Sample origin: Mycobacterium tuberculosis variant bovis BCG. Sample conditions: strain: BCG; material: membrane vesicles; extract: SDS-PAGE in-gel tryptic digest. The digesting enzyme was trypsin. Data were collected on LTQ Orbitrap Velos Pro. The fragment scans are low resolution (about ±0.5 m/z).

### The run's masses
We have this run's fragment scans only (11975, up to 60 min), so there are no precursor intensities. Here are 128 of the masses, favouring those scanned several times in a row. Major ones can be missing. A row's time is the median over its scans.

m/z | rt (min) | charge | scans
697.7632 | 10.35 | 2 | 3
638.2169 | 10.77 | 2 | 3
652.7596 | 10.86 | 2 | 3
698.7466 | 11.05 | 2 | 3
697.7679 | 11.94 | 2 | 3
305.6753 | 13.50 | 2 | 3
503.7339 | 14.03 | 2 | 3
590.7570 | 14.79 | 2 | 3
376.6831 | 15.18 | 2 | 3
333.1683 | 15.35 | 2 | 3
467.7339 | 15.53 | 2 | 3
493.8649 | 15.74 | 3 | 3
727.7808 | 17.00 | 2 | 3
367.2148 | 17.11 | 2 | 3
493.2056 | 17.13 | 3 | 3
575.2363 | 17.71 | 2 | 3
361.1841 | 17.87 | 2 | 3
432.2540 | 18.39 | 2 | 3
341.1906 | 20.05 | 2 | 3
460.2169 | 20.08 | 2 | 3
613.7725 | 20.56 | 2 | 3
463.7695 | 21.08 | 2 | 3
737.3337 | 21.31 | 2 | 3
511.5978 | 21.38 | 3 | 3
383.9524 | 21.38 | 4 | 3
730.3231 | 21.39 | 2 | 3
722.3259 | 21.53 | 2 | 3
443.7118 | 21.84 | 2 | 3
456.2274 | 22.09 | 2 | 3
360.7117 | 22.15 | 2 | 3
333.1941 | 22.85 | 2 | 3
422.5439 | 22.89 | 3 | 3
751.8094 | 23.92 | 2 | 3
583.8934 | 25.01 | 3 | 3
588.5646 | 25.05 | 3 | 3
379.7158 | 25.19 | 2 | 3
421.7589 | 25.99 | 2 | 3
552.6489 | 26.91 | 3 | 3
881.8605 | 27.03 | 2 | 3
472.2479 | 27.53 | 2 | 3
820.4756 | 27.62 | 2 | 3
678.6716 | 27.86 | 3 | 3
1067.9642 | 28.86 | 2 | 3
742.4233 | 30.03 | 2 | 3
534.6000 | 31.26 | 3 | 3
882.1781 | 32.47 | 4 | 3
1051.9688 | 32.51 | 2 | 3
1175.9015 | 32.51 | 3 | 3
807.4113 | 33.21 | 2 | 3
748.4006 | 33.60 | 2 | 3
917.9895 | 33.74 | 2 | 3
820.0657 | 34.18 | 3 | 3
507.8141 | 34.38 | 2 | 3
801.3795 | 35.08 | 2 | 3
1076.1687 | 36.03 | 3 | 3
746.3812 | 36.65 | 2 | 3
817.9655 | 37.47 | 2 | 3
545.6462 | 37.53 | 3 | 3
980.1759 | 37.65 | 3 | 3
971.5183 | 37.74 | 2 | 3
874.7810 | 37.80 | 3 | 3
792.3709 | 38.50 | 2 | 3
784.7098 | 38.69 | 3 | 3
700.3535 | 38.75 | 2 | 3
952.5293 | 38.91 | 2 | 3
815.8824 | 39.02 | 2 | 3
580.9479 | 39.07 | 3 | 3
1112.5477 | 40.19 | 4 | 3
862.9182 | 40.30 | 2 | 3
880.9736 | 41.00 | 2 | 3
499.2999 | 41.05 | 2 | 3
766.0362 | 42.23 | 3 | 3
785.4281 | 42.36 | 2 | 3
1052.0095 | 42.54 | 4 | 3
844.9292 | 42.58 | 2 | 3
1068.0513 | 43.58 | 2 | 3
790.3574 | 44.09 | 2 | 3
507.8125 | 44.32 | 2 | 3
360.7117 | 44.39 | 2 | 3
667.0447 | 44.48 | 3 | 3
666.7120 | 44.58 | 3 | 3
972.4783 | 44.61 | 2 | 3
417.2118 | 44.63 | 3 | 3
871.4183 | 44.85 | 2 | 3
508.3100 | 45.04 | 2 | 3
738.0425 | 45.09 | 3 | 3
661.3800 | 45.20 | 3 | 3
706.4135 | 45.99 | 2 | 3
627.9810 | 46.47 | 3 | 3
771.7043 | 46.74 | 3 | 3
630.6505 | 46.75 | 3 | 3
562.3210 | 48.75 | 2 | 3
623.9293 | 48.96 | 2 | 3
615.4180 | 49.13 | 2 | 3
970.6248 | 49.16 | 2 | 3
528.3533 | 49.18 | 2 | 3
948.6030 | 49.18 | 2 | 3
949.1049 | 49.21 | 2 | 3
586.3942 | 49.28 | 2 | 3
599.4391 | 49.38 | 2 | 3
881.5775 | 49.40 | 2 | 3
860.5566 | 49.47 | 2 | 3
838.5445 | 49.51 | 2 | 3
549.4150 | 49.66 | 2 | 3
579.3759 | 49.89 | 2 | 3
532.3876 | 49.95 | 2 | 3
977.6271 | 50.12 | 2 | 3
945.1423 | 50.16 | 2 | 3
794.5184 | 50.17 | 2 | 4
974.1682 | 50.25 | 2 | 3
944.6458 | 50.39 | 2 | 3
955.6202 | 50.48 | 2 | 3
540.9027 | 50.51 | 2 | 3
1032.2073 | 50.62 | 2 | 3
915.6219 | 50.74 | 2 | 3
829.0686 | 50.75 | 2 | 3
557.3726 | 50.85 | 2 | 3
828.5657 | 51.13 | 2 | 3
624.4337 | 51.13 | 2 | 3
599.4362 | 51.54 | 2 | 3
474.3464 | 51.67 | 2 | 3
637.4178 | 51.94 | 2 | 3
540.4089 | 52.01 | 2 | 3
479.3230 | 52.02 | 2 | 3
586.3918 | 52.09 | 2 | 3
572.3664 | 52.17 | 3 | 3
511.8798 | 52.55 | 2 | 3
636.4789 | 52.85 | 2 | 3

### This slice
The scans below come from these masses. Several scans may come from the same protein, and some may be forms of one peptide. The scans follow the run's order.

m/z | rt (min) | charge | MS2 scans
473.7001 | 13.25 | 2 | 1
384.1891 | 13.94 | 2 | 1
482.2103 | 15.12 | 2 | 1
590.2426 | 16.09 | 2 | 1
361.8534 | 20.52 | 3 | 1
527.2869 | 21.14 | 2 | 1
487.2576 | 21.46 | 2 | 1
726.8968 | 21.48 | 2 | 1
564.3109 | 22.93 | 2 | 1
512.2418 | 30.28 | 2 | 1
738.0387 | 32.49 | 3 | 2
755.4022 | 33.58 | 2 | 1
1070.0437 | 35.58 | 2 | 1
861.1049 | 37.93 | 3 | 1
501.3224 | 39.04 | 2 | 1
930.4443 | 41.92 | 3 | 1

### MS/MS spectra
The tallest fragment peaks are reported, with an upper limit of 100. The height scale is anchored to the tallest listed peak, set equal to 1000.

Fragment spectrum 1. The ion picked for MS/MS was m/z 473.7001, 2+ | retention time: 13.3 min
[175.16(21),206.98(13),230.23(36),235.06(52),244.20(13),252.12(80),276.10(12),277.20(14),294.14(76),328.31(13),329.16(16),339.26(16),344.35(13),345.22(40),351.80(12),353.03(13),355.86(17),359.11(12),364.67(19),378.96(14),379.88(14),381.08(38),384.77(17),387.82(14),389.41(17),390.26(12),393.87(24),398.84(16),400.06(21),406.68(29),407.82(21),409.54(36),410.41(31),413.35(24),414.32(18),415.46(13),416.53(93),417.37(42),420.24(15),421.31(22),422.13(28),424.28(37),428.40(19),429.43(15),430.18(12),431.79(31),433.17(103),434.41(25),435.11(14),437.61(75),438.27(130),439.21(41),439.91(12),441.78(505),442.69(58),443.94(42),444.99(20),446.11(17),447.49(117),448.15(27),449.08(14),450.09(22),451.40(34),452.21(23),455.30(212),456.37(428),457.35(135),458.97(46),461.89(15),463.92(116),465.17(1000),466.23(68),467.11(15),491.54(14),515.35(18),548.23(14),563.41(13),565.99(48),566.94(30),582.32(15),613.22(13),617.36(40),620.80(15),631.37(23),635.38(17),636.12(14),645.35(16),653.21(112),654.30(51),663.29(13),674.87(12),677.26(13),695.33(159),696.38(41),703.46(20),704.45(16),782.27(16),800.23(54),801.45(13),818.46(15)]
Candidates:
1. NHEEE[+14.0157]M[+15.9949]K [fair]
2. NHEE[+14.0157]EM[+15.9949]K [speculative]
Fragment matches for the first candidate: 235.06 [b2-NH3], 252.12 [b2], 294.14 [y2], 381.08 [b3], 416.53 [y6 2+], 465.17 [precursor-H2O 2+], 653.21 [b5], 654.30 [b5 iso1], 695.33 [y5], 696.38 [y5 iso1], 800.23 [b6]

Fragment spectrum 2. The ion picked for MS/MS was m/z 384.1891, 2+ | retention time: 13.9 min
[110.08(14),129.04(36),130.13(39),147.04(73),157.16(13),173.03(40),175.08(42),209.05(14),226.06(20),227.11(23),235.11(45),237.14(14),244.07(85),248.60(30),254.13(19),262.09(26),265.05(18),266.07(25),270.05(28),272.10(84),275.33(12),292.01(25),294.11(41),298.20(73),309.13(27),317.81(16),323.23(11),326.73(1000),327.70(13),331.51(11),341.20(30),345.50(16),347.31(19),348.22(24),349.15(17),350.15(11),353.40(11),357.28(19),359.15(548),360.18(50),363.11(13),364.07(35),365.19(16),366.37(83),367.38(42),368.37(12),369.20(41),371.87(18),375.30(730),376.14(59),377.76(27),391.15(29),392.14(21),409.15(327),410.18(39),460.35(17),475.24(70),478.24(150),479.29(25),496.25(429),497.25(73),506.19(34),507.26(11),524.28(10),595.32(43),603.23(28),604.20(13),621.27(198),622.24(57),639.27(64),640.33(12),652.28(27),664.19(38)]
Candidates:
1. DGVHPDK [firm]
Fragment matches: 129.04 [y1-H2O], 130.13 [y1-NH3], 147.04 [y1], 173.03 [b2], 244.07 [a3 or y2-H2O], 262.09 [y2], 272.10 [b3], 326.73 [y6 2+], 341.20 [y3-H2O], 359.15 [y3], 360.18 [y3 iso1], 375.30 [precursor-H2O 2+], 391.15 [b4-H2O], 409.15 [b4], 410.18 [b4 iso1], 478.24 [y4-H2O or a5], 496.25 [y4], 497.25 [y4 iso1], 506.19 [b5], 507.26 [b5 iso1], 595.32 [y5], 603.23 [b6-H2O], 604.20 [b6-H2O iso1], 621.27 [b6], 622.24 [b6 iso1], 652.28 [y6]

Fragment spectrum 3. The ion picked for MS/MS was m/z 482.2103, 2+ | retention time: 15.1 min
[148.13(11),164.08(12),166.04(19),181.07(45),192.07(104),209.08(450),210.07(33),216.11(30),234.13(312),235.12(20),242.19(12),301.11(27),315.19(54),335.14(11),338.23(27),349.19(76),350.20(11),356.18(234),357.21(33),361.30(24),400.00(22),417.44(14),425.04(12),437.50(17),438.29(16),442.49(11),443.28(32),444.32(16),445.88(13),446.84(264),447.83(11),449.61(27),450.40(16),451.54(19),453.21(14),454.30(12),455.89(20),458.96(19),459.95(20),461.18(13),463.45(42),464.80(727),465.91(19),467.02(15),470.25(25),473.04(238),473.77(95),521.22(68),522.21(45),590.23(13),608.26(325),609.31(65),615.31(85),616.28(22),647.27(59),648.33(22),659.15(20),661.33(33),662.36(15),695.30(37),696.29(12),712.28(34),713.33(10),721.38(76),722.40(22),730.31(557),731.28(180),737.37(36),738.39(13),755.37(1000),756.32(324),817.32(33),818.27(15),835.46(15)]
Candidates:
1. AHFSGDDSK [firm]
Fragment matches: 181.07 [a2], 192.07 [b2-NH3], 209.08 [b2], 216.11 [y2-H2O], 234.13 [y2], 338.23 [b3-H2O], 349.19 [y3], 350.20 [y3 iso1], 356.18 [b3], 357.21 [b3 iso1], 443.28 [b4], 446.84 [y8 2+], 473.04 [precursor-H2O 2+], 521.22 [y5], 608.26 [y6], 609.31 [y6 iso1], 615.31 [b6], 616.28 [b6 iso1], 712.28 [b7-H2O], 713.33 [b7-H2O iso1], 730.31 [b7], 731.28 [b7 iso1], 737.37 [y7-H2O], 738.39 [y7-H2O iso1], 755.37 [y7], 756.32 [y7 iso1], 817.32 [b8], 818.27 [b8 iso1]

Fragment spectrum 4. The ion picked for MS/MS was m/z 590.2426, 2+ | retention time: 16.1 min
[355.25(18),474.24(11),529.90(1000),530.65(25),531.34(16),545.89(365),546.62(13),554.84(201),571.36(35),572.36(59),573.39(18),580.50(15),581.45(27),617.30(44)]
Candidates: unknown

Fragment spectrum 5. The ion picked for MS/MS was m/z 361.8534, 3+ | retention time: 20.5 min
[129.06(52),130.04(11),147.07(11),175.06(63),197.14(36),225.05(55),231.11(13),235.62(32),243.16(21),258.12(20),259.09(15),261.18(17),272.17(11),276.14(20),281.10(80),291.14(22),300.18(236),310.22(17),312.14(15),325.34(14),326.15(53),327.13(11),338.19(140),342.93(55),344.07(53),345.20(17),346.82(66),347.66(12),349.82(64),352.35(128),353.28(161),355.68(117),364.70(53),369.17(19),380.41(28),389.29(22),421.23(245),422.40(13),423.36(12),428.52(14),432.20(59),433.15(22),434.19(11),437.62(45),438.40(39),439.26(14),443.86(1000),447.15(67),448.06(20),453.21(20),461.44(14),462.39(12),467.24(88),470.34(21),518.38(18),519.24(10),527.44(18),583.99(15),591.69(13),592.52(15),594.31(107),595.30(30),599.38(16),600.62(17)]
Candidates:
1. EILEETGHR [firm]
Fragment matches: 175.06 [y1], 235.62 [y4 2+], 281.10 [y7 3+], 300.18 [y5 2+], 338.19 [b3-H2O], 364.70 [y6 2+], 421.23 [y7 2+], 467.24 [b4-H2O], 470.34 [y4]

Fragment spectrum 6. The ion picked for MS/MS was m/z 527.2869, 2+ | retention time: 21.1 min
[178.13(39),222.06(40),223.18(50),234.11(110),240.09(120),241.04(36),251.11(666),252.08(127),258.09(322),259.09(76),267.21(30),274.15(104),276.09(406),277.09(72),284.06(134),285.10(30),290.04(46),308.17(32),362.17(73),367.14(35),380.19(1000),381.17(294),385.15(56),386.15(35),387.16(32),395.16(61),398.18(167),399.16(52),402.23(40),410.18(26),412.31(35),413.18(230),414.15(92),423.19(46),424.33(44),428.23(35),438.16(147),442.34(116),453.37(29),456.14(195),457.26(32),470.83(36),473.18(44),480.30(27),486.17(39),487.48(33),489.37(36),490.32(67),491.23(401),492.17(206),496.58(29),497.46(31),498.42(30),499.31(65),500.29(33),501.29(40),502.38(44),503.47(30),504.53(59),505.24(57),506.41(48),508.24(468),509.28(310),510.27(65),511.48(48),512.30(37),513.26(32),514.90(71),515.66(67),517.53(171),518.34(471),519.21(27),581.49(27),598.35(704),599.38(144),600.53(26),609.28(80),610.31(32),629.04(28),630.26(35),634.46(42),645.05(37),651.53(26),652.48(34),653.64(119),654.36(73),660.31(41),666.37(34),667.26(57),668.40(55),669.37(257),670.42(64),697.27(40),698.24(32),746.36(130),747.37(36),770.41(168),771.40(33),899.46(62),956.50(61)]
Candidates:
1. PGETAPVGAVR [firm]
Fragment matches: 251.11 [y5 2+], 274.15 [y2], 284.06 [b3], 367.14 [b4-H2O], 402.23 [y4], 438.16 [b5-H2O], 456.14 [b5], 457.26 [b5 iso1], 501.29 [y5], 518.34 [precursor-H2O 2+], 598.35 [y6], 599.38 [y6 iso1], 669.37 [y7], 670.42 [y7 iso1], 770.41 [y8], 771.40 [y8 iso1], 899.46 [y9], 956.50 [y10]

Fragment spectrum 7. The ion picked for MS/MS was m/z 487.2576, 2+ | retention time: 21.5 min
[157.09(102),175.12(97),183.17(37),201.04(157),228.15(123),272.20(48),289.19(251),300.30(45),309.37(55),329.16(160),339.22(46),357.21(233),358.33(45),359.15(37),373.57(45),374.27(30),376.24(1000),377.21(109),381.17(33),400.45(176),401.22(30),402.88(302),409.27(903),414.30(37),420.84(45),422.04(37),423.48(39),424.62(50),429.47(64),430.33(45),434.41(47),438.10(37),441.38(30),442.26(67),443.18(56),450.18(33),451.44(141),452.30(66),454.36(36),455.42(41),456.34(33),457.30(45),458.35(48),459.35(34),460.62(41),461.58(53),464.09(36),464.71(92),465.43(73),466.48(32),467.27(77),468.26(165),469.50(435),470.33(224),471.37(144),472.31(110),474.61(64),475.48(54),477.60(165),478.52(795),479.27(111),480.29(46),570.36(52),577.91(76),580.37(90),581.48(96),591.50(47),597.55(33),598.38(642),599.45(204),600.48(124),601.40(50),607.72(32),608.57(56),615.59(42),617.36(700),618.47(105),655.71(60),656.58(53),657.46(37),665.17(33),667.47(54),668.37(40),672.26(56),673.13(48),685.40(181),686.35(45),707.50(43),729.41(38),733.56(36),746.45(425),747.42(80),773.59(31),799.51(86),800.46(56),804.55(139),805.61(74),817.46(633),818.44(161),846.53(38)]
Candidates:
1. GVAEQLSNR [firm]
Fragment matches: 157.09 [b2], 175.12 [y1], 228.15 [b3], 272.20 [y2-NH3], 289.19 [y2], 339.22 [b4-H2O], 357.21 [b4], 358.33 [b4 iso1], 376.24 [y3], 377.21 [y3 iso1], 409.27 [y7 2+], 467.27 [b5-H2O], 468.26 [b5-NH3], 478.52 [precursor-H2O 2+], 580.37 [b6-H2O], 598.38 [b6], 599.45 [b6 iso1], 617.36 [y5], 618.47 [y5 iso1], 667.47 [b7-H2O], 685.40 [b7], 686.35 [b7 iso1], 729.41 [y6-NH3], 746.45 [y6], 747.42 [y6 iso1], 799.51 [b8], 817.46 [y7], 818.44 [y7 iso1]

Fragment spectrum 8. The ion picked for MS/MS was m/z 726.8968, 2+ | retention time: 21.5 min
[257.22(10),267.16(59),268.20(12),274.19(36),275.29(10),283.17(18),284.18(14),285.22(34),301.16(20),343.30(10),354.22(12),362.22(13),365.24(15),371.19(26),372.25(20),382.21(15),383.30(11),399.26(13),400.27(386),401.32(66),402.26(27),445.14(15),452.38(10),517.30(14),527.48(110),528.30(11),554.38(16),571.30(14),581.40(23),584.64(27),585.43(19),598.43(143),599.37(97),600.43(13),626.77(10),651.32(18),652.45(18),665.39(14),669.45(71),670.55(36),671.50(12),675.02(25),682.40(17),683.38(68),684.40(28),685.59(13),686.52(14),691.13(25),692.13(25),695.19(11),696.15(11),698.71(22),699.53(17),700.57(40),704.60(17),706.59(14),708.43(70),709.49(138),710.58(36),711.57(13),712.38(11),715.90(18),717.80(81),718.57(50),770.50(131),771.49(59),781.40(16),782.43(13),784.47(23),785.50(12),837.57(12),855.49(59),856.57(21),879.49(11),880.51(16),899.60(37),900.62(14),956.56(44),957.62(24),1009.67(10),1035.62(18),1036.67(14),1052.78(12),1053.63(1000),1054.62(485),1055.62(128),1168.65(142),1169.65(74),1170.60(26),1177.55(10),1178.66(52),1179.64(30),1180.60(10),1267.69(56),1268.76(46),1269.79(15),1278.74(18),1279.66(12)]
Against scan 6, this peptide measures about 399.22 Da heavier. Shared peaks include scan 6's y2, y4, y6, y7, y8, y9 and y10. Shifted by that mass: scan 6's b3 to 683.38 (b7 here), b5 to 855.49 (b9 here).
Candidates:
1. GKVDPGETAPVGAVR [firm]
Fragment matches: 267.16 [b3-H2O], 274.19 [y2], 285.22 [b3], 400.27 [b4], 401.32 [b4 iso1], 402.26 [y4], 527.48 [y11 2+], 581.40 [y6-NH3], 598.43 [y6], 669.45 [y7], 670.55 [y7 iso1], 683.38 [b7], 684.40 [b7 iso1], 717.80 [precursor-H2O 2+], 770.50 [y8], 771.49 [y8 iso1], 784.47 [b8], 785.50 [b8 iso1], 855.49 [b9], 856.57 [b9 iso1], 899.60 [y9], 900.62 [y9 iso1], 956.56 [y10], 957.62 [y10 iso1], 1053.63 [y11], 1054.62 [y11 iso1], 1168.65 [y12], 1169.65 [y12 iso1], 1179.64 [b13], 1180.60 [b13 iso1], 1267.69 [y13], 1268.76 [y13 iso1]

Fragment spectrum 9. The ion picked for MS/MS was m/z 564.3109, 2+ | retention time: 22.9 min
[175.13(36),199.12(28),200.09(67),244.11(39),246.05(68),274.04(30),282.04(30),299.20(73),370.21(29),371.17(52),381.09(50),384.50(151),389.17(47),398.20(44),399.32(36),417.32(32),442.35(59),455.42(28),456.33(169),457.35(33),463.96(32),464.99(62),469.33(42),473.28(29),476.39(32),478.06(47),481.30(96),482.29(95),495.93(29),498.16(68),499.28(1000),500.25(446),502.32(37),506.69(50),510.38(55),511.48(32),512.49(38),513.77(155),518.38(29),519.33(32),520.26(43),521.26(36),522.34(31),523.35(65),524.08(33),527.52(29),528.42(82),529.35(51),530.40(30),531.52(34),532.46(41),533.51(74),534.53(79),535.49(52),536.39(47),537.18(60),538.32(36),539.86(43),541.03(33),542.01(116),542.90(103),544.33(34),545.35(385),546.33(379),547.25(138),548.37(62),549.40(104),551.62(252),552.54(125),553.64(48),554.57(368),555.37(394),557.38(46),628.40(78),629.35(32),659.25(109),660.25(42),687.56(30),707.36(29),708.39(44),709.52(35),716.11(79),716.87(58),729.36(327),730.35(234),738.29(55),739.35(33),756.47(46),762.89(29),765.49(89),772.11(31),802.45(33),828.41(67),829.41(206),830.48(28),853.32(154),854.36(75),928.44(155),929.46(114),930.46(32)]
Candidates:
1. AQVVANQLER [firm]
Fragment matches: 175.13 [y1], 200.09 [b2], 282.04 [b3-NH3], 299.20 [b3], 370.21 [a4], 381.09 [b4-NH3], 398.20 [b4], 417.32 [y3], 469.33 [b5], 545.35 [y4], 555.37 [precursor-H2O 2+], 659.25 [y5], 660.25 [y5 iso1], 829.41 [y7], 830.48 [y7 iso1], 928.44 [y8], 929.46 [y8 iso1]

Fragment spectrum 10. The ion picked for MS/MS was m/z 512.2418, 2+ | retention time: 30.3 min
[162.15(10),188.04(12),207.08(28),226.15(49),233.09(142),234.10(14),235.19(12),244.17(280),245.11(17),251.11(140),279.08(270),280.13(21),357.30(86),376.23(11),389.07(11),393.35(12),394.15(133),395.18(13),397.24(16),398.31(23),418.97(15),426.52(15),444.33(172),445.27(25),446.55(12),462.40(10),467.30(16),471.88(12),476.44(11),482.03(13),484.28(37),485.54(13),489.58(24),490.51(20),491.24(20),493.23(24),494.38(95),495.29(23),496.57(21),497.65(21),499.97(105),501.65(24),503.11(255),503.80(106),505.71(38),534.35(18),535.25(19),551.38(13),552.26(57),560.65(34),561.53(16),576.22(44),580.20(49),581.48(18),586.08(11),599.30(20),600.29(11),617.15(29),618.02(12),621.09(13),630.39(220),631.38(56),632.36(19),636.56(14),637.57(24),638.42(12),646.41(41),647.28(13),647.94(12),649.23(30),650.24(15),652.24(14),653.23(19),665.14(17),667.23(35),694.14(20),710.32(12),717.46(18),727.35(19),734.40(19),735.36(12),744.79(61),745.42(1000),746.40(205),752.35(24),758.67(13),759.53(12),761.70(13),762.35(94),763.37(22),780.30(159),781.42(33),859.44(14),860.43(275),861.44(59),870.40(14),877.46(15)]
Candidates:
1. YDDWSLPK [firm]
Fragment matches: 226.15 [y2-H2O], 244.17 [y2], 251.11 [a2], 279.08 [b2], 357.30 [y3], 394.15 [b3], 395.18 [b3 iso1], 444.33 [y4], 445.27 [y4 iso1], 503.11 [precursor-H2O 2+], 552.26 [a4], 580.20 [b4], 630.39 [y5], 631.38 [y5 iso1], 649.23 [b5-H2O], 650.24 [b5-H2O iso1], 667.23 [b5], 745.42 [y6], 746.40 [y6 iso1], 752.35 [a6], 762.35 [b6-H2O], 763.37 [b6-H2O iso1], 780.30 [b6], 781.42 [b6 iso1], 860.43 [y7], 861.44 [y7 iso1]

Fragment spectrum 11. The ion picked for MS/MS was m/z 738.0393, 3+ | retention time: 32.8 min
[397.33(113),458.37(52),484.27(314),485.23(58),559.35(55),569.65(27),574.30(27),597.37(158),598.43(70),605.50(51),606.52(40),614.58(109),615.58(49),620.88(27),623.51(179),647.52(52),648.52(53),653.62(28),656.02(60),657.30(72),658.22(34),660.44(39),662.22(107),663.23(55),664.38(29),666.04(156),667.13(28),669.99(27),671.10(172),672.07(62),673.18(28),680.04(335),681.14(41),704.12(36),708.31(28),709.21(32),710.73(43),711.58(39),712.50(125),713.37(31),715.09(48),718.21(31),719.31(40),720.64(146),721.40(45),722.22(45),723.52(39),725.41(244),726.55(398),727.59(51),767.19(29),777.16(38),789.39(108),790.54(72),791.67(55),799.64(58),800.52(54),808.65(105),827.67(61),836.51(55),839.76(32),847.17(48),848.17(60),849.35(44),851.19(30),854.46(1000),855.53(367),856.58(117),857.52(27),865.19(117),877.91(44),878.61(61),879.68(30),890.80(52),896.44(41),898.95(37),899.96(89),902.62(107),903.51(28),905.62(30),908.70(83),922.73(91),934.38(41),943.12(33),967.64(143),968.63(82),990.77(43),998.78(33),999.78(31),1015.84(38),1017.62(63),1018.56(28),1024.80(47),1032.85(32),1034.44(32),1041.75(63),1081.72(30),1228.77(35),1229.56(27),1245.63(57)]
Candidates:
1. SKELTTEIDNNIEQISSYK [firm]
Fragment matches: 397.33 [y3], 458.37 [b4], 484.27 [y4], 485.23 [y4 iso1], 559.35 [b5], 597.37 [y5], 614.58 [b11-H2O 2+], 623.51 [b11 2+], 660.44 [b6], 671.10 [b12-H2O 2+], 680.04 [b12 2+], 712.50 [y12 2+], 725.41 [y6], 789.39 [b7], 808.65 [b14 2+], 854.46 [y7], 855.53 [y7 iso1], 865.19 [b15 2+], 877.91 [y15 2+], 902.62 [b8], 903.51 [b8 iso1], 908.70 [b16 2+], 967.64 [y8], 968.63 [y8 iso1], 1017.62 [b9], 1018.56 [b9 iso1], 1245.63 [b11]

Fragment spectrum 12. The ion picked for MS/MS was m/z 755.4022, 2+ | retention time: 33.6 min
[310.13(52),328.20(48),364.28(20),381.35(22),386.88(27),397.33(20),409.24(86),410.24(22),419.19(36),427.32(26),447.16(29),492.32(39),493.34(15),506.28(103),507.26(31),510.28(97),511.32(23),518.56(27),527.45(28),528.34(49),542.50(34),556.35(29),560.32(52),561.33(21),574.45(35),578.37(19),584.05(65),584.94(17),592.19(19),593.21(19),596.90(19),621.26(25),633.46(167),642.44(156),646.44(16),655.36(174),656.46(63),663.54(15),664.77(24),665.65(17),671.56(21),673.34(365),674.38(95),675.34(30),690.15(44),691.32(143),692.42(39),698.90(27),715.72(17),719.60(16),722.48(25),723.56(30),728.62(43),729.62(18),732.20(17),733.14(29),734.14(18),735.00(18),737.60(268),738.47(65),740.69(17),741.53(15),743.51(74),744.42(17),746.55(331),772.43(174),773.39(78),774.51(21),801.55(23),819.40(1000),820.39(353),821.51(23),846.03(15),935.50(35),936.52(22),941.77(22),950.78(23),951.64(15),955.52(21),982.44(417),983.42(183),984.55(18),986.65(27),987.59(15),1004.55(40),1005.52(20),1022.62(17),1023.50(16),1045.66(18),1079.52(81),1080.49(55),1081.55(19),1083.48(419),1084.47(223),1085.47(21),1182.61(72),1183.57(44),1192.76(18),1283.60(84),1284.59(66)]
Candidates:
1. LLTVTYPTDSPFR [firm]
Fragment matches: 310.13 [b3-H2O], 328.20 [b3], 409.24 [b4-H2O], 410.24 [b4-H2O iso1], 419.19 [y3], 427.32 [b4], 506.28 [y4], 507.26 [y4 iso1], 510.28 [b5-H2O], 528.34 [b5], 621.26 [y5], 633.46 [y11-H2O 2+], 642.44 [y11 2+], 673.34 [b6-H2O], 674.38 [b6-H2O iso1], 691.32 [b6], 692.42 [b6 iso1], 698.90 [y12 2+], 746.55 [precursor-H2O 2+], 819.40 [y7], 820.39 [y7 iso1], 982.44 [y8], 983.42 [y8 iso1], 1004.55 [b9], 1005.52 [b9 iso1], 1083.48 [y9], 1084.47 [y9 iso1], 1182.61 [y10], 1183.57 [y10 iso1], 1283.60 [y11], 1284.59 [y11 iso1]

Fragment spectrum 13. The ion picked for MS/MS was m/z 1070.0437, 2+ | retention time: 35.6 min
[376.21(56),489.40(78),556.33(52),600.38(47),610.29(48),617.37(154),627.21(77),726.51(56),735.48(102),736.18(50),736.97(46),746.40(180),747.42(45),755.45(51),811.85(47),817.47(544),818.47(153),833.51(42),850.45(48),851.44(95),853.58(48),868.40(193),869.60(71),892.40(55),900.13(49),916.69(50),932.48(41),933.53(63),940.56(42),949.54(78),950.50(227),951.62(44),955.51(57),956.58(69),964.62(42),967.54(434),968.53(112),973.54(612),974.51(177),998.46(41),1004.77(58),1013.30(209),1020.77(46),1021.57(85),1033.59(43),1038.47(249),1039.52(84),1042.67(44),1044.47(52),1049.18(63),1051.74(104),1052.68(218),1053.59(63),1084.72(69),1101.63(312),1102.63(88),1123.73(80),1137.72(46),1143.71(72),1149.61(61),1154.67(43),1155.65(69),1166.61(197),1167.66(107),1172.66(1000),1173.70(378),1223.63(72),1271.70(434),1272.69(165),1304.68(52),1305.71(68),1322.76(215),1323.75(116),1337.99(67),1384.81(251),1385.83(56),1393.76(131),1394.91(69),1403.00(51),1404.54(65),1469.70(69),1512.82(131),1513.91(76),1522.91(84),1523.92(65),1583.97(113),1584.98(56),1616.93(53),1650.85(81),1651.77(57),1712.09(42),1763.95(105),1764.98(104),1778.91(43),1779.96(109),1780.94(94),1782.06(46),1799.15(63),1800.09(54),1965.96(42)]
Relative to scan 7, the neutral mass is about 1165.57 Da heavier. The peaks in common include scan 7's y3, y5, y6 and y7. Moved by the same mass: scan 7's b2 to 1322.76 (b13 here), b3 to 1393.76 (b14 here), b4 to 1522.91 (b15 here), b6 to 1763.95 (b17 here).
Candidates:
1. NPESQAQLVAQGVAEQLSNR [firm]
Fragment matches: 376.21 [y3], 489.40 [y4], 556.33 [b5], 600.38 [y5-NH3], 610.29 [b6-NH3], 617.37 [y5], 746.40 [y6], 747.42 [y6 iso1], 755.45 [b7], 817.47 [y7], 818.47 [y7 iso1], 850.45 [b8-H2O], 851.44 [b8-NH3], 868.40 [b8], 900.13 [y17 2+], 949.54 [b9-H2O], 950.50 [b9-NH3], 951.62 [b9-NH3 iso1], 956.58 [y9-NH3], 964.62 [y18 2+], 967.54 [b9], 968.53 [b9 iso1], 973.54 [y9], 974.51 [y9 iso1], 1013.30 [y19 2+], 1021.57 [b10-NH3], 1038.47 [b10], 1039.52 [b10 iso1], 1101.63 [y10], 1102.63 [y10 iso1], 1149.61 [b11-NH3], 1154.67 [y11-H2O], 1155.65 [y11-NH3], 1166.61 [b11], 1167.66 [b11 iso1], 1172.66 [y11], 1173.70 [y11 iso1], 1223.63 [b12], 1271.70 [y12], 1272.69 [y12 iso1], 1304.68 [b13-H2O], 1305.71 [b13-NH3], 1322.76 [b13], 1323.75 [b13 iso1], 1384.81 [y13], 1385.83 [y13 iso1], 1393.76 [b14], 1394.91 [b14 iso1], 1512.82 [y14], 1513.91 [y14 iso1], 1522.91 [b15], 1523.92 [b15 iso1], 1583.97 [y15], 1584.98 [y15 iso1], 1650.85 [b16], 1651.77 [b16 iso1], 1712.09 [y16], 1763.95 [b17], 1764.98 [b17 iso1]

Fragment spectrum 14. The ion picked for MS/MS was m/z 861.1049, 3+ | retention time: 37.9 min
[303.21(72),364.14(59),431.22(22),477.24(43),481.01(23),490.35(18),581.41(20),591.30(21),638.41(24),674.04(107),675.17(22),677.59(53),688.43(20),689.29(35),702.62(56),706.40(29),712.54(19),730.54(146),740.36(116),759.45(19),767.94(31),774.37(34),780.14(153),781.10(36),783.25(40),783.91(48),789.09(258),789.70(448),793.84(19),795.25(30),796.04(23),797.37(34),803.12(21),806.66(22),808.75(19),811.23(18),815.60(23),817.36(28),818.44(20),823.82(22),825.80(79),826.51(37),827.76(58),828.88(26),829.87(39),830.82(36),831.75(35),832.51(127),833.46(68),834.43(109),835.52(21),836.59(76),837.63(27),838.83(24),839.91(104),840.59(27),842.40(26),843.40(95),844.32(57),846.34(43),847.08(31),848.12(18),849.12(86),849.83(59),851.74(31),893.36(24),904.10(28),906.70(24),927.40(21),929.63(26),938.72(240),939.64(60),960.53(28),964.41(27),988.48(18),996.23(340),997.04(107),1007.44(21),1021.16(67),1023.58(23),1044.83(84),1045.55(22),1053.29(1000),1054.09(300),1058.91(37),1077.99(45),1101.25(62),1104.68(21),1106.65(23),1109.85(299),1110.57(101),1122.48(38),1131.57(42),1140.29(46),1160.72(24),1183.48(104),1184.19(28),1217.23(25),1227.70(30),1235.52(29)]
Candidates:
1. TDFLNDM[+15.9949]GLVIADSIKPFAVDQR [firm]
Fragment matches: 303.21 [y2], 364.14 [b3], 477.24 [b4], 591.30 [b5], 674.04 [y12 2+], 706.40 [b6], 730.54 [y13 2+], 740.36 [y20 3+], 780.14 [y14 2+], 789.09 [y21 3+], 832.51 [y7], 833.46 [y7 iso1], 938.72 [y17 2+], 960.53 [y8], 996.23 [y18 2+], 1023.58 [b9], 1053.29 [y19 2+], 1109.85 [y20 2+], 1122.48 [b10], 1160.72 [y10], 1183.48 [y21 2+], 1235.52 [b11]

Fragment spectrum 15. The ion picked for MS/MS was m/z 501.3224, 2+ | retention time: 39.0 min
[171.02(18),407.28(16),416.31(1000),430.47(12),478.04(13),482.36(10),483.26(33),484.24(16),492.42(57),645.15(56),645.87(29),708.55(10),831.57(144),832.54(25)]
Candidates: unidentified

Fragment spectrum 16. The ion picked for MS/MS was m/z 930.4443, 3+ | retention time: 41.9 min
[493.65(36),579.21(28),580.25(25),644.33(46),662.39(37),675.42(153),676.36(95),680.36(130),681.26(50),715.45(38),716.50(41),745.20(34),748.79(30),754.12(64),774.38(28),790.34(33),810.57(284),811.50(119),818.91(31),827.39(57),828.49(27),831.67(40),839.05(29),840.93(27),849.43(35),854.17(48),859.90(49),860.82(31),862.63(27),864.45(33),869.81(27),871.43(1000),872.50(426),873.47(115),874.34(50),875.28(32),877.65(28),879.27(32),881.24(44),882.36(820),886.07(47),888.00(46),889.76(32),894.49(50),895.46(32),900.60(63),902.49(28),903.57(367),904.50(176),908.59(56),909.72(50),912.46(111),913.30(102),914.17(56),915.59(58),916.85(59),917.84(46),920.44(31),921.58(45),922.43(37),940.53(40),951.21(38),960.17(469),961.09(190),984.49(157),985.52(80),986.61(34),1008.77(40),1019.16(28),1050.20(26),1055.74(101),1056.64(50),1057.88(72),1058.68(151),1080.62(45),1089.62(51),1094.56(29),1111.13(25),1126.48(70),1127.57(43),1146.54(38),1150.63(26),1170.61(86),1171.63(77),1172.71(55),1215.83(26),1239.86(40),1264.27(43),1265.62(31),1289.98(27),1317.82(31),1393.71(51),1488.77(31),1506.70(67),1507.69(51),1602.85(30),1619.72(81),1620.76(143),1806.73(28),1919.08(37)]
Candidates:
1. STGGEFTPGSEVDELIWLPVPDAMNK [good]
Fragment matches: 579.21 [b6], 675.42 [y6], 680.36 [b7], 681.26 [b7 iso1], 774.38 [y7], 810.57 [b16 2+], 871.43 [y8], 872.50 [y8 iso1], 903.57 [b17 2+], 960.17 [b18 2+], 984.49 [y9], 985.52 [y9 iso1], 1055.74 [y19 2+], 1170.61 [y10], 1171.63 [y10 iso1], 1393.71 [b14], 1506.70 [b15], 1507.69 [b15 iso1], 1619.72 [b16]

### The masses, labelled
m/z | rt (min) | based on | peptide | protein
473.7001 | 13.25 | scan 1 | NHEEE[+14.0157]M[+15.9949]K (site uncertain) | KRT10 of Homo sapiens (or a close relative), a contaminant
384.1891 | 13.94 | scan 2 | DGVHPDK | mutT1
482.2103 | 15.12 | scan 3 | AHFSGDDSK | mutT1
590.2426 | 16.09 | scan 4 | unassigned | -
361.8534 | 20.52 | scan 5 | EILEETGHR | mutT1
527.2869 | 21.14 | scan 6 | PGETAPVGAVR | mutT1
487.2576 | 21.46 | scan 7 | GVAEQLSNR | rpsC
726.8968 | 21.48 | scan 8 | GKVDPGETAPVGAVR | mutT1
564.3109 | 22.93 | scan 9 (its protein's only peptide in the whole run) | AQVVANQLER | rlmCD (rests on one peptide)
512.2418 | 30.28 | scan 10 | YDDWSLPK | mutT1
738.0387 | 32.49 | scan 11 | SKELTTEIDNNIEQISSYK | KRT10 of Homo sapiens (or a close relative), a contaminant
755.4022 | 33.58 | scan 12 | LLTVTYPTDSPFR | mutT1
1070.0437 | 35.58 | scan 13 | NPESQAQLVAQGVAEQLSNR | rpsC
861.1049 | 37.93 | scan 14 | TDFLNDM[+15.9949]GLVIADSIKPFAVDQR | yhfQ
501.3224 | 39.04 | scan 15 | unassigned | -
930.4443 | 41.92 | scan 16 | STGGEFTPGSEVDELIWLPVPDAMNK | mutT1

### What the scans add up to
- Scans 1 and 11: 2 peptides of Keratin, type I cytoskeletal 10 (KRT10, P13645, Homo sapiens), a common contaminant. These scans cover residues 286-292 and 344-362 of its 584 residues.
- Scans 2, 3, 5, 6, 8, 10, 12 and 16: 8 peptides of 8-oxo-(d)GTP phosphatase (mutT1, P9WIY3). These scans cover residues 46-77, 84-96, 108-133, 168-176 and 277-283 of its 317 residues.
- Scans 7 and 13: 2 peptides of Small ribosomal subunit protein uS3 (rpsC, P9WH37). These scans cover residues 107-126 of its 274 residues.